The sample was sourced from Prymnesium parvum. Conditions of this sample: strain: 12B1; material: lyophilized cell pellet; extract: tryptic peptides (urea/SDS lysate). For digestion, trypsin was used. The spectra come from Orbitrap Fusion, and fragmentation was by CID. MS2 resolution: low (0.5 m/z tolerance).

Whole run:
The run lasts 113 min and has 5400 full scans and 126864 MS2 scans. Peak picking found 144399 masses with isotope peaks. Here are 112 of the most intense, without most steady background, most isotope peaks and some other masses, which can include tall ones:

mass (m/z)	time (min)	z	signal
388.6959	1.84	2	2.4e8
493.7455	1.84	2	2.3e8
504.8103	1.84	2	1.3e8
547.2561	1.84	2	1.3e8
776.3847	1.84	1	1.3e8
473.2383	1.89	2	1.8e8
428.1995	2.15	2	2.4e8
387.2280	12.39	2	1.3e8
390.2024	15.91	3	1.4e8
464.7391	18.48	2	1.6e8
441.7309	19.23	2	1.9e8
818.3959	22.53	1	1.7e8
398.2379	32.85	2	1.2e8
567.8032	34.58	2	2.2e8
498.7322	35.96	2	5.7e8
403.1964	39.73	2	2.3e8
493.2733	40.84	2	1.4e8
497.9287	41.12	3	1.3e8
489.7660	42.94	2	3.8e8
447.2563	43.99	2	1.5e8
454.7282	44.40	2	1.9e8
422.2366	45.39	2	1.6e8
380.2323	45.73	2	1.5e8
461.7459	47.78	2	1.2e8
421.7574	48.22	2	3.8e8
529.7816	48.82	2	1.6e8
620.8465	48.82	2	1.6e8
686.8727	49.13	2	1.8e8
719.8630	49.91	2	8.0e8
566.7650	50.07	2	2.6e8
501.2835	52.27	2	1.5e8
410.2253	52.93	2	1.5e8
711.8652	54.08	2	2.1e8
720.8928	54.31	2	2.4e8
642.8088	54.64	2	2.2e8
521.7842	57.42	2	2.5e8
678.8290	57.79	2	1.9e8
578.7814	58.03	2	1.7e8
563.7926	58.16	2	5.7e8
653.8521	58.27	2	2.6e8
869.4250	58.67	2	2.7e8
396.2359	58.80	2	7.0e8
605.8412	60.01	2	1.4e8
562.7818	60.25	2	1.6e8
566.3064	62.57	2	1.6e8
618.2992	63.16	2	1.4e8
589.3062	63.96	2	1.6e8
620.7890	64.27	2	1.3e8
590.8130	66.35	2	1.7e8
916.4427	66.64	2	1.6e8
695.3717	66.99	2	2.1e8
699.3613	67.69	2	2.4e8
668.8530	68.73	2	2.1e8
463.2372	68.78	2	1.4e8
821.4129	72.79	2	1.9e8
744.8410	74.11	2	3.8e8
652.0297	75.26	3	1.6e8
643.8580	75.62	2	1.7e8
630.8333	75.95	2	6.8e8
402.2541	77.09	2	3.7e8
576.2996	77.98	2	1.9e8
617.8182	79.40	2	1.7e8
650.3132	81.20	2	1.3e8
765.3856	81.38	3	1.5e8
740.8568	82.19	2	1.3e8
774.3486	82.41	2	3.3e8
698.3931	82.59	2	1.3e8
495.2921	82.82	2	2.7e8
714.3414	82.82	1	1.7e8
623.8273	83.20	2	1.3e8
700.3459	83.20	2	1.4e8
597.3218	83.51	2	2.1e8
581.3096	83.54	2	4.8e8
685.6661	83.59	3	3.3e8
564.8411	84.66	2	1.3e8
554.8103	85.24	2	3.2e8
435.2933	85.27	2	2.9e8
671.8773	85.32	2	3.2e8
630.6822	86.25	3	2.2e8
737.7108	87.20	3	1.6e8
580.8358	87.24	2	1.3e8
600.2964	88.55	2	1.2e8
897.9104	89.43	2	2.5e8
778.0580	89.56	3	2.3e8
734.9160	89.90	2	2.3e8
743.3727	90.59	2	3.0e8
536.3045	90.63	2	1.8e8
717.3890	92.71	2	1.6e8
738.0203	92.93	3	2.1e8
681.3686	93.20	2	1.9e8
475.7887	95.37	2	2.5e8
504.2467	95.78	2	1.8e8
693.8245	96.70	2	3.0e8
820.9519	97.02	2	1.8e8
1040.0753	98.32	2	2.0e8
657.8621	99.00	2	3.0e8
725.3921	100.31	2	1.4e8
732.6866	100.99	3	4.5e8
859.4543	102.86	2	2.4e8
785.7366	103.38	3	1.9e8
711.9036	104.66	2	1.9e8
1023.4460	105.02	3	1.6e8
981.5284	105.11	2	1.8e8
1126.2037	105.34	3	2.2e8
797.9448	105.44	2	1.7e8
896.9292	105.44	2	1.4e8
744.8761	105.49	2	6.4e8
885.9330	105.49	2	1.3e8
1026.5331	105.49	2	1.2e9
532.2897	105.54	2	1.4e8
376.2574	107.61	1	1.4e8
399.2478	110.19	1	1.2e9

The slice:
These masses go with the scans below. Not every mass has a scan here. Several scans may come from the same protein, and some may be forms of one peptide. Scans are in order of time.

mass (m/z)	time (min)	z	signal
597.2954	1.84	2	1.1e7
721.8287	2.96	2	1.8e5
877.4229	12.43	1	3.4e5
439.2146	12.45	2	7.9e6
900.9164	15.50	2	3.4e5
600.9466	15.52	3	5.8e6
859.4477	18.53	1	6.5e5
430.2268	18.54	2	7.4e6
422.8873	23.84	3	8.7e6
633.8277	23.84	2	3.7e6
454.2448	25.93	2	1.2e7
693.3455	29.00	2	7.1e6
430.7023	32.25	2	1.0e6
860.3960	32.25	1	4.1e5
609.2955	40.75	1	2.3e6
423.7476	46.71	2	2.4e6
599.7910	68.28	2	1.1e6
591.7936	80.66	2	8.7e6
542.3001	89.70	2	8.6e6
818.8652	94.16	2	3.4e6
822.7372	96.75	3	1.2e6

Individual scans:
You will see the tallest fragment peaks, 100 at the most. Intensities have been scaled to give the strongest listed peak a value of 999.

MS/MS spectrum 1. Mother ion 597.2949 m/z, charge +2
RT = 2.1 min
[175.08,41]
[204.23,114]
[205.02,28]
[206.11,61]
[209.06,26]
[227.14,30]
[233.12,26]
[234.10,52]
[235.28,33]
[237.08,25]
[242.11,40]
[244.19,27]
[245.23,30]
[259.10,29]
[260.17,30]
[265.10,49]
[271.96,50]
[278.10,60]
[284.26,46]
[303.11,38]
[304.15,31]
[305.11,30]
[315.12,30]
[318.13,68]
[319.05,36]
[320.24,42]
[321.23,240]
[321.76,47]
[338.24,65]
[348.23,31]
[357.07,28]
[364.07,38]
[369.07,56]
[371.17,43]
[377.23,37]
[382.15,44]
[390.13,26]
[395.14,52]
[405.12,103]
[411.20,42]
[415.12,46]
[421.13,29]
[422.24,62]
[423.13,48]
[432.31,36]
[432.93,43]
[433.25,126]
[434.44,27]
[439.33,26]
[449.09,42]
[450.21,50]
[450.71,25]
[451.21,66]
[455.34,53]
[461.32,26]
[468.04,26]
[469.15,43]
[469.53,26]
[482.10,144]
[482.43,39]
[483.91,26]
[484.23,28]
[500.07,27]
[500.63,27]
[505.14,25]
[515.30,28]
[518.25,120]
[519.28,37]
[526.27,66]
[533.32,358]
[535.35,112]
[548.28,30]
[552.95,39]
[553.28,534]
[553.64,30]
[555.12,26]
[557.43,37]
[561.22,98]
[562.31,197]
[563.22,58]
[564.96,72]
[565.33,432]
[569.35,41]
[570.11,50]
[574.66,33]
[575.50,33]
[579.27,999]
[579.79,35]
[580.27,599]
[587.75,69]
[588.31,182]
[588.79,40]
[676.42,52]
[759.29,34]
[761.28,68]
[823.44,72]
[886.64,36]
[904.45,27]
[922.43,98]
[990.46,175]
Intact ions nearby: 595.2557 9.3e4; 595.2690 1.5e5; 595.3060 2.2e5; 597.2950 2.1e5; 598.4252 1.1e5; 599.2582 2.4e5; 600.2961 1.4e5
Annotation:
* 204.23 = y2
* 244.19 = a3
* 371.17 = b4
* 433.25 = y4
* 434.44 = y4 13C
* 518.25 = b5
* 519.28 = b5 13C
* 548.28 = y5
* 588.31 = p-H2O 2+
* 676.42 = y6
* 823.44 = y7
* 904.45 = y8-H2O
* 922.43 = y8
* 990.46 = b9
Candidates, best first:
  SAIVM[Oxidation]KDNDGK (55%)
Protein: Polyadenylate-binding protein (AB1Y20_007523, A0AB34IY51), if the peptide is right

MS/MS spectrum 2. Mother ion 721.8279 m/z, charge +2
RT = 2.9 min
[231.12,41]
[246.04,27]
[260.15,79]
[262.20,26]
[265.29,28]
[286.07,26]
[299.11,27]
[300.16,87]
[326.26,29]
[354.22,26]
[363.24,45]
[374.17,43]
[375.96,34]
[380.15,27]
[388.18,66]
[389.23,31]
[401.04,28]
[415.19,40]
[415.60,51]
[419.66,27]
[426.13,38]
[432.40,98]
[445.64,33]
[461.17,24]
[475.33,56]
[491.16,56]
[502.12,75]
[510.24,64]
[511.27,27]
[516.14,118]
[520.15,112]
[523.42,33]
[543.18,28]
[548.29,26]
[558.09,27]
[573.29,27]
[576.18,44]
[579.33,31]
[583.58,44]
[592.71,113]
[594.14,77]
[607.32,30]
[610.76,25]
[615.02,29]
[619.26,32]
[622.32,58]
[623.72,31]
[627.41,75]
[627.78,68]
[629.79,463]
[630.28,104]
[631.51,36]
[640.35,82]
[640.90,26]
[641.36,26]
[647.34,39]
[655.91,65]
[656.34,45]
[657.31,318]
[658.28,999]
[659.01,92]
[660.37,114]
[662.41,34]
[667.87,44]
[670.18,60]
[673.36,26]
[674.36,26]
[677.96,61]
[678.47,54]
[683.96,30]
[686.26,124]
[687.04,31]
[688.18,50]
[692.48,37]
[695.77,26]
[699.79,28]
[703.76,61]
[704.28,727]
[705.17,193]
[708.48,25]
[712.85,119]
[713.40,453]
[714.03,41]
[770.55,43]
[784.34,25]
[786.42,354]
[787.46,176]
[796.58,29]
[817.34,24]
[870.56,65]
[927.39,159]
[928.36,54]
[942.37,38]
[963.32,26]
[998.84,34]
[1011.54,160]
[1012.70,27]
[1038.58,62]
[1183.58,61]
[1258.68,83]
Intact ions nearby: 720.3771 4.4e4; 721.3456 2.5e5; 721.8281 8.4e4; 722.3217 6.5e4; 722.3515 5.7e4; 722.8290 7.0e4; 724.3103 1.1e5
Annotation:
* 260.15 = b2
* 300.16 = y3-H2O
* 388.18 = b3
* 415.19 = y5-NH3
* 516.14 = b4
* 543.18 = y6-NH3
* 573.29 = b5
* 592.71 = y12 2+
* 630.28 = b6
* 640.35 = y7-NH3
* 657.31 = y7
* 712.85 = p-H2O 2+
* 786.42 = b7
* 787.46 = b7 13C
* 927.39 = y10
* 928.36 = y10 13C
* 1011.54 = b9
* 1012.70 = b9 13C
* 1183.58 = y12
Candidates, best first:
  MQQQGGRPQGGQGN (99%)
Protein: Polyadenylate-binding protein (AB1Y20_007523, A0AB34IY51)

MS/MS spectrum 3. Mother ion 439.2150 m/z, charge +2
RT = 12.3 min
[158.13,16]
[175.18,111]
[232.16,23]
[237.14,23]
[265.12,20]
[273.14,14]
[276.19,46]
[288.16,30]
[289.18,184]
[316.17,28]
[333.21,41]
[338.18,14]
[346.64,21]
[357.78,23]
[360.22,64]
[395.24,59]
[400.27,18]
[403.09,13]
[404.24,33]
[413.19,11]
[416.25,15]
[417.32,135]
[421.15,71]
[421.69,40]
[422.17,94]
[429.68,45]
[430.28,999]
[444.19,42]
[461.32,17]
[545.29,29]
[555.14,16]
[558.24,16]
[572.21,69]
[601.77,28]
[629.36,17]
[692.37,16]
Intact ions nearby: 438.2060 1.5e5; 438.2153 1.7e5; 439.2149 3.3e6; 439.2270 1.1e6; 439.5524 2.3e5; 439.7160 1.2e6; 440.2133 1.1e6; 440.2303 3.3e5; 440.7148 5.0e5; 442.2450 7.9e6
Annotation:
* 175.18 = y1
* 232.16 = y2
* 289.18 = y3
* 316.17 = b3-NH3
* 333.21 = b3
* 346.64 = y6 2+
* 417.32 = y4
* 430.28 = p-H2O 2+
* 444.19 = b4-NH3
* 545.29 = y5
* 572.21 = b5-NH3
Candidates, best first:
  QGFQQGGR (99%)
Protein: Polyadenylate-binding protein (AB1Y20_007523, A0AB34IY51)

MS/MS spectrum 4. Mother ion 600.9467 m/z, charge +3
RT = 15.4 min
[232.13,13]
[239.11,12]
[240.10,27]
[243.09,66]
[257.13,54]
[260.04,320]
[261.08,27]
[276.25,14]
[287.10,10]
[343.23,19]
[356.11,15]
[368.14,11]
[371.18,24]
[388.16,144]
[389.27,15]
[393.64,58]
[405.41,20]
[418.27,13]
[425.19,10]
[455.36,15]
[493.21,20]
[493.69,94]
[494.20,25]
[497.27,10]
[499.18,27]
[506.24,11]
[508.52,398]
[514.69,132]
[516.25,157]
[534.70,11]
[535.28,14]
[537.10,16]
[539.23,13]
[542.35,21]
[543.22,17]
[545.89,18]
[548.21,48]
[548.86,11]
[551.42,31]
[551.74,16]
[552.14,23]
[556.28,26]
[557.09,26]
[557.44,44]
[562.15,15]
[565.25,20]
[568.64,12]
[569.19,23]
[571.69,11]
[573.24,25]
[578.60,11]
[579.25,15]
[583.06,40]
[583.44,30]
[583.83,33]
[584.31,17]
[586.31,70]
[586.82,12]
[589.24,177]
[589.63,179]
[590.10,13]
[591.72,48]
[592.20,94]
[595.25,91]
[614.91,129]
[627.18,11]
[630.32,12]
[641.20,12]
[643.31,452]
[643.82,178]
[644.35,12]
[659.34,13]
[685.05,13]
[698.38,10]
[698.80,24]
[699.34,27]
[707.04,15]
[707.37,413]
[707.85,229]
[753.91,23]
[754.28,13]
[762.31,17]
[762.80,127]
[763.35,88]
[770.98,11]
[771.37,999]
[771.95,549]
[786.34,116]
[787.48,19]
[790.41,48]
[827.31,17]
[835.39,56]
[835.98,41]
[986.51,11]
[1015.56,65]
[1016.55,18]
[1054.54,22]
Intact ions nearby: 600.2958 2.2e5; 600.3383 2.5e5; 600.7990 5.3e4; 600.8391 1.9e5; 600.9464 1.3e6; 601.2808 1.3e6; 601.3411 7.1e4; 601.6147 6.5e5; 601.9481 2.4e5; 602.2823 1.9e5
Compared with scan 2, this peptide measures about 358.18 Da heavier. The peaks in common include scan 2's b2, b3, b4, b5 and b7. Shifted by that mass, divided by the ion's charge: that scan's y7 to 1015.56 (y10 here), y12 2+ to 771.37 (y15 2+ here).
Annotation:
* 243.09 = b2-NH3
* 260.04 = b2
* 371.18 = b3-NH3
* 388.16 = b3
* 389.27 = b3 13C
* 393.64 = b7 2+
* 508.52 = y10 2+
* 514.69 = y15 3+
* 516.25 = b4
* 548.21 = y5
* 556.28 = b5-NH3
* 573.24 = b5
* 586.31 = y11 2+
* 595.25 = p-H2O 3+
* 614.91 = y12 2+
* 643.31 = y13 2+
* 707.37 = y14 2+
* 771.37 = y15 2+
* 786.34 = b7
* 787.48 = b7 13C
* 790.41 = y8
* 835.39 = y16 2+
* 1015.56 = y10
* 1016.55 = y10 13C
Candidates, best first:
  MQQQGGRPQGGQGNMAR (99%)
Protein: Polyadenylate-binding protein (AB1Y20_007523, A0AB34IY51)

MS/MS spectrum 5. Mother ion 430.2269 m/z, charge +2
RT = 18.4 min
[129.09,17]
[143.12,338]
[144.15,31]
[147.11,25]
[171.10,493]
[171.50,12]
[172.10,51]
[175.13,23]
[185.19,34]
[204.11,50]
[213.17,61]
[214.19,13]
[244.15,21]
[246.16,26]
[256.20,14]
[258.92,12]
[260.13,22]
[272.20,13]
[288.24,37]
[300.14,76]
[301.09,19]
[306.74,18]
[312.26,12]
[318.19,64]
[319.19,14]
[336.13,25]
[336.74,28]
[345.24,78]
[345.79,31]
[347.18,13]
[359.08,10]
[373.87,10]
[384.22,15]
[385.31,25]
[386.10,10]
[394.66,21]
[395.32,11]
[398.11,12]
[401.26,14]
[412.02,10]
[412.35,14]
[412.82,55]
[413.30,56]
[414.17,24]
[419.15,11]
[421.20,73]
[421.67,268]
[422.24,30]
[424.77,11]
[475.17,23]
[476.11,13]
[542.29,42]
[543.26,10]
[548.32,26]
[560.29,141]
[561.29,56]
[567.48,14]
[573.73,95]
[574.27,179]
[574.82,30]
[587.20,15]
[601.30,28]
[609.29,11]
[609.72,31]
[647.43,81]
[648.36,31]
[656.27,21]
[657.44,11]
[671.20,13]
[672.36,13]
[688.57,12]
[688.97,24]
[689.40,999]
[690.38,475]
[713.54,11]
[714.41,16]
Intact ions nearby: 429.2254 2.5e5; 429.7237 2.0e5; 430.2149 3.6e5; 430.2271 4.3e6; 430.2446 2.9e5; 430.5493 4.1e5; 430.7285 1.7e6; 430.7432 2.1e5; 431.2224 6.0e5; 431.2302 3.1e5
Annotation:
* 143.12 = a2
* 147.11 = y1
* 171.10 = b2
* 204.11 = y2
* 318.19 = y3
* 394.66 = y7 2+
* 560.29 = y5
* 561.29 = y5 13C
* 656.27 = b6
* 657.44 = b6 13C
* 689.40 = y6
* 690.38 = y6 13C
Candidates, best first:
  AVEELNGK (99%)
Protein: Polyadenylate-binding protein (AB1Y20_007523, A0AB34IY51)

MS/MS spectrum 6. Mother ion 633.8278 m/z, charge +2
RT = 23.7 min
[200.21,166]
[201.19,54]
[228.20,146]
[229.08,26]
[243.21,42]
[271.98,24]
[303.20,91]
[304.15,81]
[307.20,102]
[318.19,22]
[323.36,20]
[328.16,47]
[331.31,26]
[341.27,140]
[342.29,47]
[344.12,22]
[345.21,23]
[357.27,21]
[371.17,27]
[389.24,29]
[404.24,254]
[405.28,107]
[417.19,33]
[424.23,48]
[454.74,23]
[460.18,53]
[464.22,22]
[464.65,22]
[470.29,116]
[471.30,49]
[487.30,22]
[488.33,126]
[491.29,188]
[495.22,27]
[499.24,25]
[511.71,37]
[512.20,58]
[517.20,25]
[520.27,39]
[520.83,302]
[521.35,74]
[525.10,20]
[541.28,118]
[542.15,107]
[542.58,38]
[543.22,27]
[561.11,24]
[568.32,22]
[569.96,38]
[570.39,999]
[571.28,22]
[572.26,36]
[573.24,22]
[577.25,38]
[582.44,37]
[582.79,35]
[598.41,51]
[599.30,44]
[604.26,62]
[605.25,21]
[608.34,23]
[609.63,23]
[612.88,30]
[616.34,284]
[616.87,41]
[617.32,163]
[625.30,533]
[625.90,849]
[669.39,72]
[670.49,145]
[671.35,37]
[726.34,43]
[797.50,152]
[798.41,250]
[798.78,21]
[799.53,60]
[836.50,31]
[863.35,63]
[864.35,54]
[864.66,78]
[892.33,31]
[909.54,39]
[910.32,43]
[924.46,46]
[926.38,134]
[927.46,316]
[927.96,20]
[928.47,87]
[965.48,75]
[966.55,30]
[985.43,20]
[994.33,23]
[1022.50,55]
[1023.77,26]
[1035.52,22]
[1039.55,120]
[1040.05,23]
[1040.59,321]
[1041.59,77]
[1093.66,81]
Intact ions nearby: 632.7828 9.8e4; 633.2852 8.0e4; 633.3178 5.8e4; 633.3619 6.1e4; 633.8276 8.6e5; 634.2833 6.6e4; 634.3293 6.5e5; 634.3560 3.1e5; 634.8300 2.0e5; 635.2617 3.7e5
Annotation:
* 200.21 = a2
* 228.20 = b2
* 303.20 = y2
* 341.27 = b3
* 404.24 = y3
* 470.29 = b4
* 471.30 = b4 13C
* 541.28 = y4
* 570.39 = a5
* 598.41 = b5
* 625.30 = p-H2O 2+
* 669.39 = y5
* 726.34 = b6
* 797.50 = y6
* 926.38 = y7
* 1022.50 = y8-NH3
* 1039.55 = y8
Candidates, best first:
  NILEQQHTQR (99%)
Protein: Polyadenylate-binding protein (AB1Y20_007523, A0AB34IY51)

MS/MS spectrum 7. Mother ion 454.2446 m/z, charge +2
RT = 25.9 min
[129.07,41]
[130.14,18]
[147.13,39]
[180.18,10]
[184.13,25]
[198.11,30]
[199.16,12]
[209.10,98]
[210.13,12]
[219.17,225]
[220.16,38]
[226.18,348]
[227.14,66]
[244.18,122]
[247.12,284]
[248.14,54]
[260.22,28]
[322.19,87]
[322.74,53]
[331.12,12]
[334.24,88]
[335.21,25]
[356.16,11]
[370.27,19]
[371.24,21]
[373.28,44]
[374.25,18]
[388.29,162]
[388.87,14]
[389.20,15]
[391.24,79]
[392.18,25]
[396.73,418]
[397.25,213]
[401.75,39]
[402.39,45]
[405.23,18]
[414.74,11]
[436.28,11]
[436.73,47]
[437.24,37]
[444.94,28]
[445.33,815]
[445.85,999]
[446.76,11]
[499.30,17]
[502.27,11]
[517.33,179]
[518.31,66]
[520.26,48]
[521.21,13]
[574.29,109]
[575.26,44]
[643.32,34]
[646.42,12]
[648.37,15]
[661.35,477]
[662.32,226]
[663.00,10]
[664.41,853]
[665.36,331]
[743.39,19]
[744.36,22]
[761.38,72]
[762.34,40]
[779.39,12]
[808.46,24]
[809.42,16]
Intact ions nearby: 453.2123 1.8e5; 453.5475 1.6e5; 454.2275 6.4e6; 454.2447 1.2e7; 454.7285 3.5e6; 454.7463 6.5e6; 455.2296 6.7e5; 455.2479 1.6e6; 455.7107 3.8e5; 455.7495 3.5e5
Annotation:
* 129.07 = y1-H2O
* 147.13 = y1
* 226.18 = b2-H2O
* 244.18 = b2
* 260.22 = y2
* 371.24 = y3-NH3
* 373.28 = b3-H2O
* 388.29 = y3
* 391.24 = b3
* 392.18 = b3 13C
* 396.73 = y6 2+
* 445.33 = p-H2O 2+
* 517.33 = y4
* 518.31 = y4 13C
* 520.26 = b4
* 521.21 = b4 13C
* 664.41 = y5
* 665.36 = y5 13C
* 744.36 = b6-NH3
* 761.38 = b6
* 762.34 = b6 13C
Candidates, best first:
  DKFEQLK (99%)
Protein: Polyadenylate-binding protein (AB1Y20_007523, A0AB34IY51)

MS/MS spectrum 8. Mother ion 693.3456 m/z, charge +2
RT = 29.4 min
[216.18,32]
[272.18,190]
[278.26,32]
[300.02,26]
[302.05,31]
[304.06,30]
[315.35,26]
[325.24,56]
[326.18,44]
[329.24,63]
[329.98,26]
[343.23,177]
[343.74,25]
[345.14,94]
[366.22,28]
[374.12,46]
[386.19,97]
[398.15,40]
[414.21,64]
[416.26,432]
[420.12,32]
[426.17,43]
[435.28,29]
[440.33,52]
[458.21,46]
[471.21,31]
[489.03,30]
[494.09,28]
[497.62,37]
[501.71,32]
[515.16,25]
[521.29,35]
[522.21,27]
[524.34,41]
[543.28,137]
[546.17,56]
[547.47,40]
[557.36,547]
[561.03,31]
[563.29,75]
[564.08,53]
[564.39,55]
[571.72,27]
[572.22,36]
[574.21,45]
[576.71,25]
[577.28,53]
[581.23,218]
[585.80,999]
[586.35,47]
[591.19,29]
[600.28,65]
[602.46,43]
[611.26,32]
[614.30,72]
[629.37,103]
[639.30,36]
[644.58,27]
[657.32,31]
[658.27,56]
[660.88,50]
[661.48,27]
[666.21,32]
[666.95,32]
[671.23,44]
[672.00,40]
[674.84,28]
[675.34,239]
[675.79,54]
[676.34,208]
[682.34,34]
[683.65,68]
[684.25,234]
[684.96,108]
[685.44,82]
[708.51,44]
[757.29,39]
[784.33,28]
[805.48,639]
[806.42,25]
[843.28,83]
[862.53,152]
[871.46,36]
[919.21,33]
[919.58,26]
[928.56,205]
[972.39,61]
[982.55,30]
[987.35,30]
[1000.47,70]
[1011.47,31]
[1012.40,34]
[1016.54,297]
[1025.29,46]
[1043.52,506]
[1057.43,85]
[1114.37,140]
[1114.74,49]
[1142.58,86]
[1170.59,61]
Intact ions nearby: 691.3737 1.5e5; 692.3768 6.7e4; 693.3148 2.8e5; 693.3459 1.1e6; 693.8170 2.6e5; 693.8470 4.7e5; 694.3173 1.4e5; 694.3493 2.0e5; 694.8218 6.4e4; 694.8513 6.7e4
Annotation:
* 216.18 = b2
* 272.18 = y2
* 329.24 = y3
* 386.19 = y4
* 524.34 = b6
* 557.36 = y12 2+
* 563.29 = b7-H2O
* 581.23 = b7
* 585.80 = y13 2+
* 611.26 = y6
* 684.25 = p-H2O 2+
* 757.29 = b9-H2O
* 805.48 = y8
* 806.42 = y8 13C
* 862.53 = y9
* 982.55 = b11-H2O
* 1000.47 = b11
* 1016.54 = y11
* 1057.43 = b12
* 1114.37 = b13
* 1170.59 = y13
Candidates, best first:
  SQGPPGGPPPQGGPR (99%)
Protein: Polyadenylate-binding protein (AB1Y20_007523, A0AB34IY51)

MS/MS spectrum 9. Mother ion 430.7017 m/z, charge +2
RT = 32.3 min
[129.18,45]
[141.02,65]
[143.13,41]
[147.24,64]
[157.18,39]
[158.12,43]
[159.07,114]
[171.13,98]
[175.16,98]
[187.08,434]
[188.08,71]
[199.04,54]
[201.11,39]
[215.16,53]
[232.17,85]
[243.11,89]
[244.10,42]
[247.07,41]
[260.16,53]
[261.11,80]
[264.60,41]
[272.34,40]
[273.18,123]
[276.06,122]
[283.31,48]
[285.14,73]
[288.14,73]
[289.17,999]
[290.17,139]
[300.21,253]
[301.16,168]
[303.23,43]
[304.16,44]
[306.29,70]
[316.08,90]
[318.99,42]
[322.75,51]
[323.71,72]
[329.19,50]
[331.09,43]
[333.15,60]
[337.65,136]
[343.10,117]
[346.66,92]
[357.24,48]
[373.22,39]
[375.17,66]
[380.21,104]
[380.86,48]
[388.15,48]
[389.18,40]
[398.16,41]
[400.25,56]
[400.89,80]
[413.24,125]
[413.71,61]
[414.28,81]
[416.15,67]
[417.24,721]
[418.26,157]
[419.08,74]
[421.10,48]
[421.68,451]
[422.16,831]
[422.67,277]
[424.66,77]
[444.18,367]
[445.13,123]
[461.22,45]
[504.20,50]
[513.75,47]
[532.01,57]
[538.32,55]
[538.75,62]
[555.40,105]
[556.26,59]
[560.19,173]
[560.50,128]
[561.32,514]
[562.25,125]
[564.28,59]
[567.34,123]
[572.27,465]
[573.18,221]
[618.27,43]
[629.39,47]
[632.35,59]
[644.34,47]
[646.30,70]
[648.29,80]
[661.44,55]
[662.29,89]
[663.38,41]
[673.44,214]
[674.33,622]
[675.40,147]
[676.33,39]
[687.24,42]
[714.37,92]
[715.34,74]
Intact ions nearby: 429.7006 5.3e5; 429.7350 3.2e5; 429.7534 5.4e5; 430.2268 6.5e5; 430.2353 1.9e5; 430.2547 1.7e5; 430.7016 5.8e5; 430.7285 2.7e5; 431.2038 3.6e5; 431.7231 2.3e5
Compared with scan 3, this peptide measures about 17.03 Da lighter. Recurring here: that scan's y1, y2, y3, y4 and y6 2+. Moved by the same mass: that scan's b3 to 316.08.
Annotation:
* 141.02 = a2
* 175.16 = y1
* 232.17 = y2
* 273.18 = y5 2+
* 288.14 = a3
* 289.17 = y3
* 316.08 = b3
* 346.66 = y6 2+
* 417.24 = y4
* 418.26 = y4 13C
* 422.16 = p-H2O 2+
* 444.18 = b4
* 445.13 = b4 13C
* 572.27 = b5
* 573.18 = b5 13C
* 629.39 = b6
Candidates, best first:
  [Gln->pyro-Glu]-QGFQQGGR (99%)
Protein: Polyadenylate-binding protein (AB1Y20_007523, A0AB34IY51)

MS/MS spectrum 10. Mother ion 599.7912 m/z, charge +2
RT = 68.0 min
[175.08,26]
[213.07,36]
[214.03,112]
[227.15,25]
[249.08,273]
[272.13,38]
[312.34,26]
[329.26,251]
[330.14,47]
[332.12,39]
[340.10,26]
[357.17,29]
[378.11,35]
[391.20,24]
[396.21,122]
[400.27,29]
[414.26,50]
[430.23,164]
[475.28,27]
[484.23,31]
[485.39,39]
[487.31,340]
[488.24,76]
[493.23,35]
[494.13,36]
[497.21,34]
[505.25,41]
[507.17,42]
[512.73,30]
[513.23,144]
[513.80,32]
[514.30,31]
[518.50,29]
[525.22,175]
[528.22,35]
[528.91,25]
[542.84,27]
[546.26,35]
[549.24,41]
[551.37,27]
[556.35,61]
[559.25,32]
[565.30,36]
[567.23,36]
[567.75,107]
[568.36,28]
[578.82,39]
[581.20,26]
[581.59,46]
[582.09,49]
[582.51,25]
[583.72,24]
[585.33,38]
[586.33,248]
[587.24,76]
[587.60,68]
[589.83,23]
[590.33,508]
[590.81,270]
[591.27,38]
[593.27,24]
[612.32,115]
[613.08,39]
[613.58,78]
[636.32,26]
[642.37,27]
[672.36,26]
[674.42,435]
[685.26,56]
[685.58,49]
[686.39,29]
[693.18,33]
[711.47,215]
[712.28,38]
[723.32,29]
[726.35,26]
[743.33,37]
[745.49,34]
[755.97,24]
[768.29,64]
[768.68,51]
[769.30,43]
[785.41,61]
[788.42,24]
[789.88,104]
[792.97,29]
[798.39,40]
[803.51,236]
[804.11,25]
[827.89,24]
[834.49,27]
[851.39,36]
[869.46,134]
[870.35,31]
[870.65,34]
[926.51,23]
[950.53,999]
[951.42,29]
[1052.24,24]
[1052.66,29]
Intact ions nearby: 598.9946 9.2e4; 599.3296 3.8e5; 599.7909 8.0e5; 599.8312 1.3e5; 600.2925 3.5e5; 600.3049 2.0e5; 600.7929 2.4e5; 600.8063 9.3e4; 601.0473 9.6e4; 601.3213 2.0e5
Annotation:
* 249.08 = b2
* 378.11 = b3-H2O
* 396.21 = b3
* 414.26 = y4
* 497.21 = a4
* 507.17 = b4-H2O
* 525.22 = b4
* 590.33 = p-H2O 2+
* 674.42 = y6
* 803.51 = y7
* 950.53 = y8
* 951.42 = y8 13C
Candidates, best first:
  TM[Oxidation]FEPYGPIK (99%)
Protein: Polyadenylate-binding protein (AB1Y20_007523, A0AB34IY51)

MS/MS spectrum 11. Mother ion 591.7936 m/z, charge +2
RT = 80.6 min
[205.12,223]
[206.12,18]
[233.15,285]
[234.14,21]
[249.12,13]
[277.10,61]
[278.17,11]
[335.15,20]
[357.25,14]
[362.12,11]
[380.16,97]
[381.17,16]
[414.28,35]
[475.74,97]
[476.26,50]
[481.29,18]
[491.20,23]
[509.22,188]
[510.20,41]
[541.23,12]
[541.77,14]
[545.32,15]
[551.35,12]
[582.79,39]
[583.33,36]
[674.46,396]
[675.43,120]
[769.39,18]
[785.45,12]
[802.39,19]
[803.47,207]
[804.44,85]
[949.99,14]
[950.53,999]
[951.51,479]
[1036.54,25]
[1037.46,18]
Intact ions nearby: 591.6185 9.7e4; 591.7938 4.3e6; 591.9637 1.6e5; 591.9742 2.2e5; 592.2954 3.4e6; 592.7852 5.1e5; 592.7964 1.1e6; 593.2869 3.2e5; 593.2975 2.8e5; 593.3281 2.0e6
Compared with scan 10, the neutral mass is about 16.00 Da lighter. The peaks in common include scan 10's y4, y6, y7 and y8. Shifted by that mass: that scan's b2 to 233.15, b3 to 380.16, b4 to 509.22.
Annotation:
* 205.12 = a2
* 233.15 = b2
* 357.25 = y3
* 380.16 = b3
* 381.17 = b3 13C
* 414.28 = y4
* 475.74 = y8 2+
* 491.20 = b4-H2O
* 509.22 = b4
* 510.20 = b4 13C
* 582.79 = p-H2O 2+
* 674.46 = y6
* 675.43 = y6 13C
* 769.39 = b6
* 803.47 = y7
* 804.44 = y7 13C
* 950.53 = y8
* 951.51 = y8 13C
* 1036.54 = b9
* 1037.46 = b9 13C
Candidates, best first:
  TMFEPYGPIK (99%)
Protein: Polyadenylate-binding protein (AB1Y20_007523, A0AB34IY51)

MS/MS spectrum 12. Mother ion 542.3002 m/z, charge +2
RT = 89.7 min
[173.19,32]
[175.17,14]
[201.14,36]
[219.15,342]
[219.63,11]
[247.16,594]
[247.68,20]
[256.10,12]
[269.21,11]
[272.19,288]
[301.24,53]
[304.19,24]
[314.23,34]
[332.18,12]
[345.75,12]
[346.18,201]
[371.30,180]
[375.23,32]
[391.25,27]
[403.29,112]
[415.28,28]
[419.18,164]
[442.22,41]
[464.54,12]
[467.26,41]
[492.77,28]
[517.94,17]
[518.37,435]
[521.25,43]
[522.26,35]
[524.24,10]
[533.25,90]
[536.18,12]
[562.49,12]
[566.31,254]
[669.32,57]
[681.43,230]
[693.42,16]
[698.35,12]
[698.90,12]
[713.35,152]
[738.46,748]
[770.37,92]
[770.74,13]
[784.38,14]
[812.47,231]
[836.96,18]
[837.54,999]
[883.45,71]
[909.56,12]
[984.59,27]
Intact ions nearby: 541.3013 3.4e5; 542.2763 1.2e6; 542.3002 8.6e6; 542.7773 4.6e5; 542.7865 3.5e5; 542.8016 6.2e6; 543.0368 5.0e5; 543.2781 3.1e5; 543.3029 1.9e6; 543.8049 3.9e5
Annotation:
* 175.17 = y1
* 219.15 = a2
* 247.16 = b2
* 272.19 = y2
* 346.18 = b3
* 371.30 = y3
* 375.23 = a4
* 403.29 = b4
* 419.18 = y7 2+
* 492.77 = y8 2+
* 518.37 = y4
* 533.25 = p-H2O 2+
* 566.31 = b5
* 681.43 = y5
* 713.35 = b6
* 738.46 = y6
* 812.47 = b7
* 837.54 = y7
* 909.56 = b8
* 984.59 = y8
Candidates, best first:
  VFVGYFVPR (99%)
Protein: Polyadenylate-binding protein (AB1Y20_007523, A0AB34IY51)

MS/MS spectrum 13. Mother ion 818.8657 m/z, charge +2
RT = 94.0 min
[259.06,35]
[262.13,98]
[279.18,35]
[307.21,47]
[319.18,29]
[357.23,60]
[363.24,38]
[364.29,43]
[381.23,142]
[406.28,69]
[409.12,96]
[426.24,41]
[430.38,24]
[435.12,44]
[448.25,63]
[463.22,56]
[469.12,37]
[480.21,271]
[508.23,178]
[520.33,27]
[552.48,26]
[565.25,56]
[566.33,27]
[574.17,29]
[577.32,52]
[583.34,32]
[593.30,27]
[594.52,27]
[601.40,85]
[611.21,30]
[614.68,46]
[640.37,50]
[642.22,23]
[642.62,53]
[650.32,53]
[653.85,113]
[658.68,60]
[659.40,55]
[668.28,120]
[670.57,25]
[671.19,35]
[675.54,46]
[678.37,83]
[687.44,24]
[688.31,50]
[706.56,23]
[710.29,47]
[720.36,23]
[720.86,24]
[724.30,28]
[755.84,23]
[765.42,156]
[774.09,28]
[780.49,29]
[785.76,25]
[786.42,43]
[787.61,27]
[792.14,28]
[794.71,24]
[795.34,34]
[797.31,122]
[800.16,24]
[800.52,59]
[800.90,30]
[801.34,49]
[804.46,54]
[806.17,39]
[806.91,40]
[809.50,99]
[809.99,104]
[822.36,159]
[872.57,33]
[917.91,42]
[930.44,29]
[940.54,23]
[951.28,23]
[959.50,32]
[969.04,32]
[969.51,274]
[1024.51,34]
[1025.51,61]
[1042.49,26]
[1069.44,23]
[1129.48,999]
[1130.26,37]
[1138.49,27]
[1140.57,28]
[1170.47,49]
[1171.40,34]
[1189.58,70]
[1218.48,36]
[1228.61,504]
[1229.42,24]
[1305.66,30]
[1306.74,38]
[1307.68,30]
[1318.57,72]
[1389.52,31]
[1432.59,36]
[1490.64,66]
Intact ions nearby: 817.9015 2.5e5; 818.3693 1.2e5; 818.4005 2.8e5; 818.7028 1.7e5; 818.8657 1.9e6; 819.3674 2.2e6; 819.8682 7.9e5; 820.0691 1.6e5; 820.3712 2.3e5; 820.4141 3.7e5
Annotation:
* 262.13 = b3
* 319.18 = y3
* 381.23 = a4
* 409.12 = b4
* 448.25 = y4
* 480.21 = a5
* 508.23 = b5
* 577.32 = y5
* 640.37 = a6
* 650.32 = b6-H2O
* 668.28 = b6
* 678.37 = y6
* 765.42 = y7
* 797.31 = b7-H2O
* 804.46 = y8-H2O
* 809.99 = p-H2O 2+
* 822.36 = y8
* 959.50 = b9
* 969.51 = y9
* 1042.49 = b10-H2O
* 1129.48 = y10
* 1189.58 = b11
* 1228.61 = y11
* 1229.42 = y11 13C
* 1318.57 = b12
* 1389.52 = b13
* 1432.59 = y13
* 1490.64 = b14
Candidates, best first:
  GFGFVC[Carbamidomethyl]FGSTEEATK (99%)
Protein: Polyadenylate-binding protein (AB1Y20_007523, A0AB34IY51)

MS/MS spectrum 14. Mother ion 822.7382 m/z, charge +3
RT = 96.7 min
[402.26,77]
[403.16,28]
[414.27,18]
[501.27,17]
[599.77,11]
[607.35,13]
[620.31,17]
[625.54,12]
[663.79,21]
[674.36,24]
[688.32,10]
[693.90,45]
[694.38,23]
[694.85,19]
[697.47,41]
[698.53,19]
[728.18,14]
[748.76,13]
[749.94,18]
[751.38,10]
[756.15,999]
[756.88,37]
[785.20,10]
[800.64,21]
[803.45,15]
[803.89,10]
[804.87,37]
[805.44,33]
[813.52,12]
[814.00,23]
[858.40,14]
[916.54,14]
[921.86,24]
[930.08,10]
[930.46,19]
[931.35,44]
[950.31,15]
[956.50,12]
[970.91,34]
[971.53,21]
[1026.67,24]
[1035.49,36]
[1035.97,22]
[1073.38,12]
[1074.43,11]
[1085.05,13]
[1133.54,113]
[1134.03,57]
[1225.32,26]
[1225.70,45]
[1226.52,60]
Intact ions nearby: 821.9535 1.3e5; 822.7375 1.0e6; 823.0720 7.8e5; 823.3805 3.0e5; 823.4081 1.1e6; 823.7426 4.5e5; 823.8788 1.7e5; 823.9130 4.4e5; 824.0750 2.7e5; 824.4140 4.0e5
Annotation:
* 402.26 = y7 2+
* 663.79 = y11 2+
* 674.36 = y6
* 756.15 = y20 3+
* 970.91 = y17 2+
* 1035.49 = y18 2+
* 1133.54 = y20 2+
Candidates, best first:
  SLPVEVDDDGLKTM[Oxidation]FEPYGPIK (99%)
Protein: Polyadenylate-binding protein (AB1Y20_007523, A0AB34IY51)

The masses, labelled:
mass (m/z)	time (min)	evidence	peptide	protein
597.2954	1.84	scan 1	SAIVM[Oxidation]KDNDGK (uncertain)	Polyadenylate-binding protein (A0AB34IY51), if the peptide is right
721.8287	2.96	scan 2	MQQQGGRPQGGQGN	Polyadenylate-binding protein (A0AB34IY51)
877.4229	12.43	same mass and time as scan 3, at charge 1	QGFQQGGR	Polyadenylate-binding protein (A0AB34IY51)
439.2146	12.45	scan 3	QGFQQGGR	Polyadenylate-binding protein (A0AB34IY51)
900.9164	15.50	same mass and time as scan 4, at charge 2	MQQQGGRPQGGQGNMAR	Polyadenylate-binding protein (A0AB34IY51)
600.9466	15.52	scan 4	MQQQGGRPQGGQGNMAR	Polyadenylate-binding protein (A0AB34IY51)
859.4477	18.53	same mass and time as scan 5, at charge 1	AVEELNGK	Polyadenylate-binding protein (A0AB34IY51)
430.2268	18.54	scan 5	AVEELNGK	Polyadenylate-binding protein (A0AB34IY51)
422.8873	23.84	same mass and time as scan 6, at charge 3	NILEQQHTQR	Polyadenylate-binding protein (A0AB34IY51)
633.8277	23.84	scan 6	NILEQQHTQR	Polyadenylate-binding protein (A0AB34IY51)
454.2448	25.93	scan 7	DKFEQLK	Polyadenylate-binding protein (A0AB34IY51)
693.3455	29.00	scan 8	SQGPPGGPPPQGGPR	Polyadenylate-binding protein (A0AB34IY51)
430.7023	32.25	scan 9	[Gln->pyro-Glu]-QGFQQGGR	Polyadenylate-binding protein (A0AB34IY51)
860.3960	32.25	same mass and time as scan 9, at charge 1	[Gln->pyro-Glu]-QGFQQGGR	Polyadenylate-binding protein (A0AB34IY51)
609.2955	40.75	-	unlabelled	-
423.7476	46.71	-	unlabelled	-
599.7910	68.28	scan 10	TM[Oxidation]FEPYGPIK	Polyadenylate-binding protein (A0AB34IY51)
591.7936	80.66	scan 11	TMFEPYGPIK	Polyadenylate-binding protein (A0AB34IY51)
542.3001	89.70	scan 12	VFVGYFVPR	Polyadenylate-binding protein (A0AB34IY51)
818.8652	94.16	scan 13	GFGFVC[Carbamidomethyl]FGSTEEATK	Polyadenylate-binding protein (A0AB34IY51)
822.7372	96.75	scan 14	SLPVEVDDDGLKTM[Oxidation]FEPYGPIK	Polyadenylate-binding protein (A0AB34IY51)

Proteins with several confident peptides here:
- Scans 2, 3, 4, 5, 6, 7, 8, 9, 10, 11, 12, 13 and 14: 11 peptides of Polyadenylate-binding protein (AB1Y20_007523, A0AB34IY51). These scans cover residues 166-174, 195-216, 245-252, 276-282, 333-347, 375-384, 461-477 and 491-513 of its 631 residues. Scan 1 may belong here too.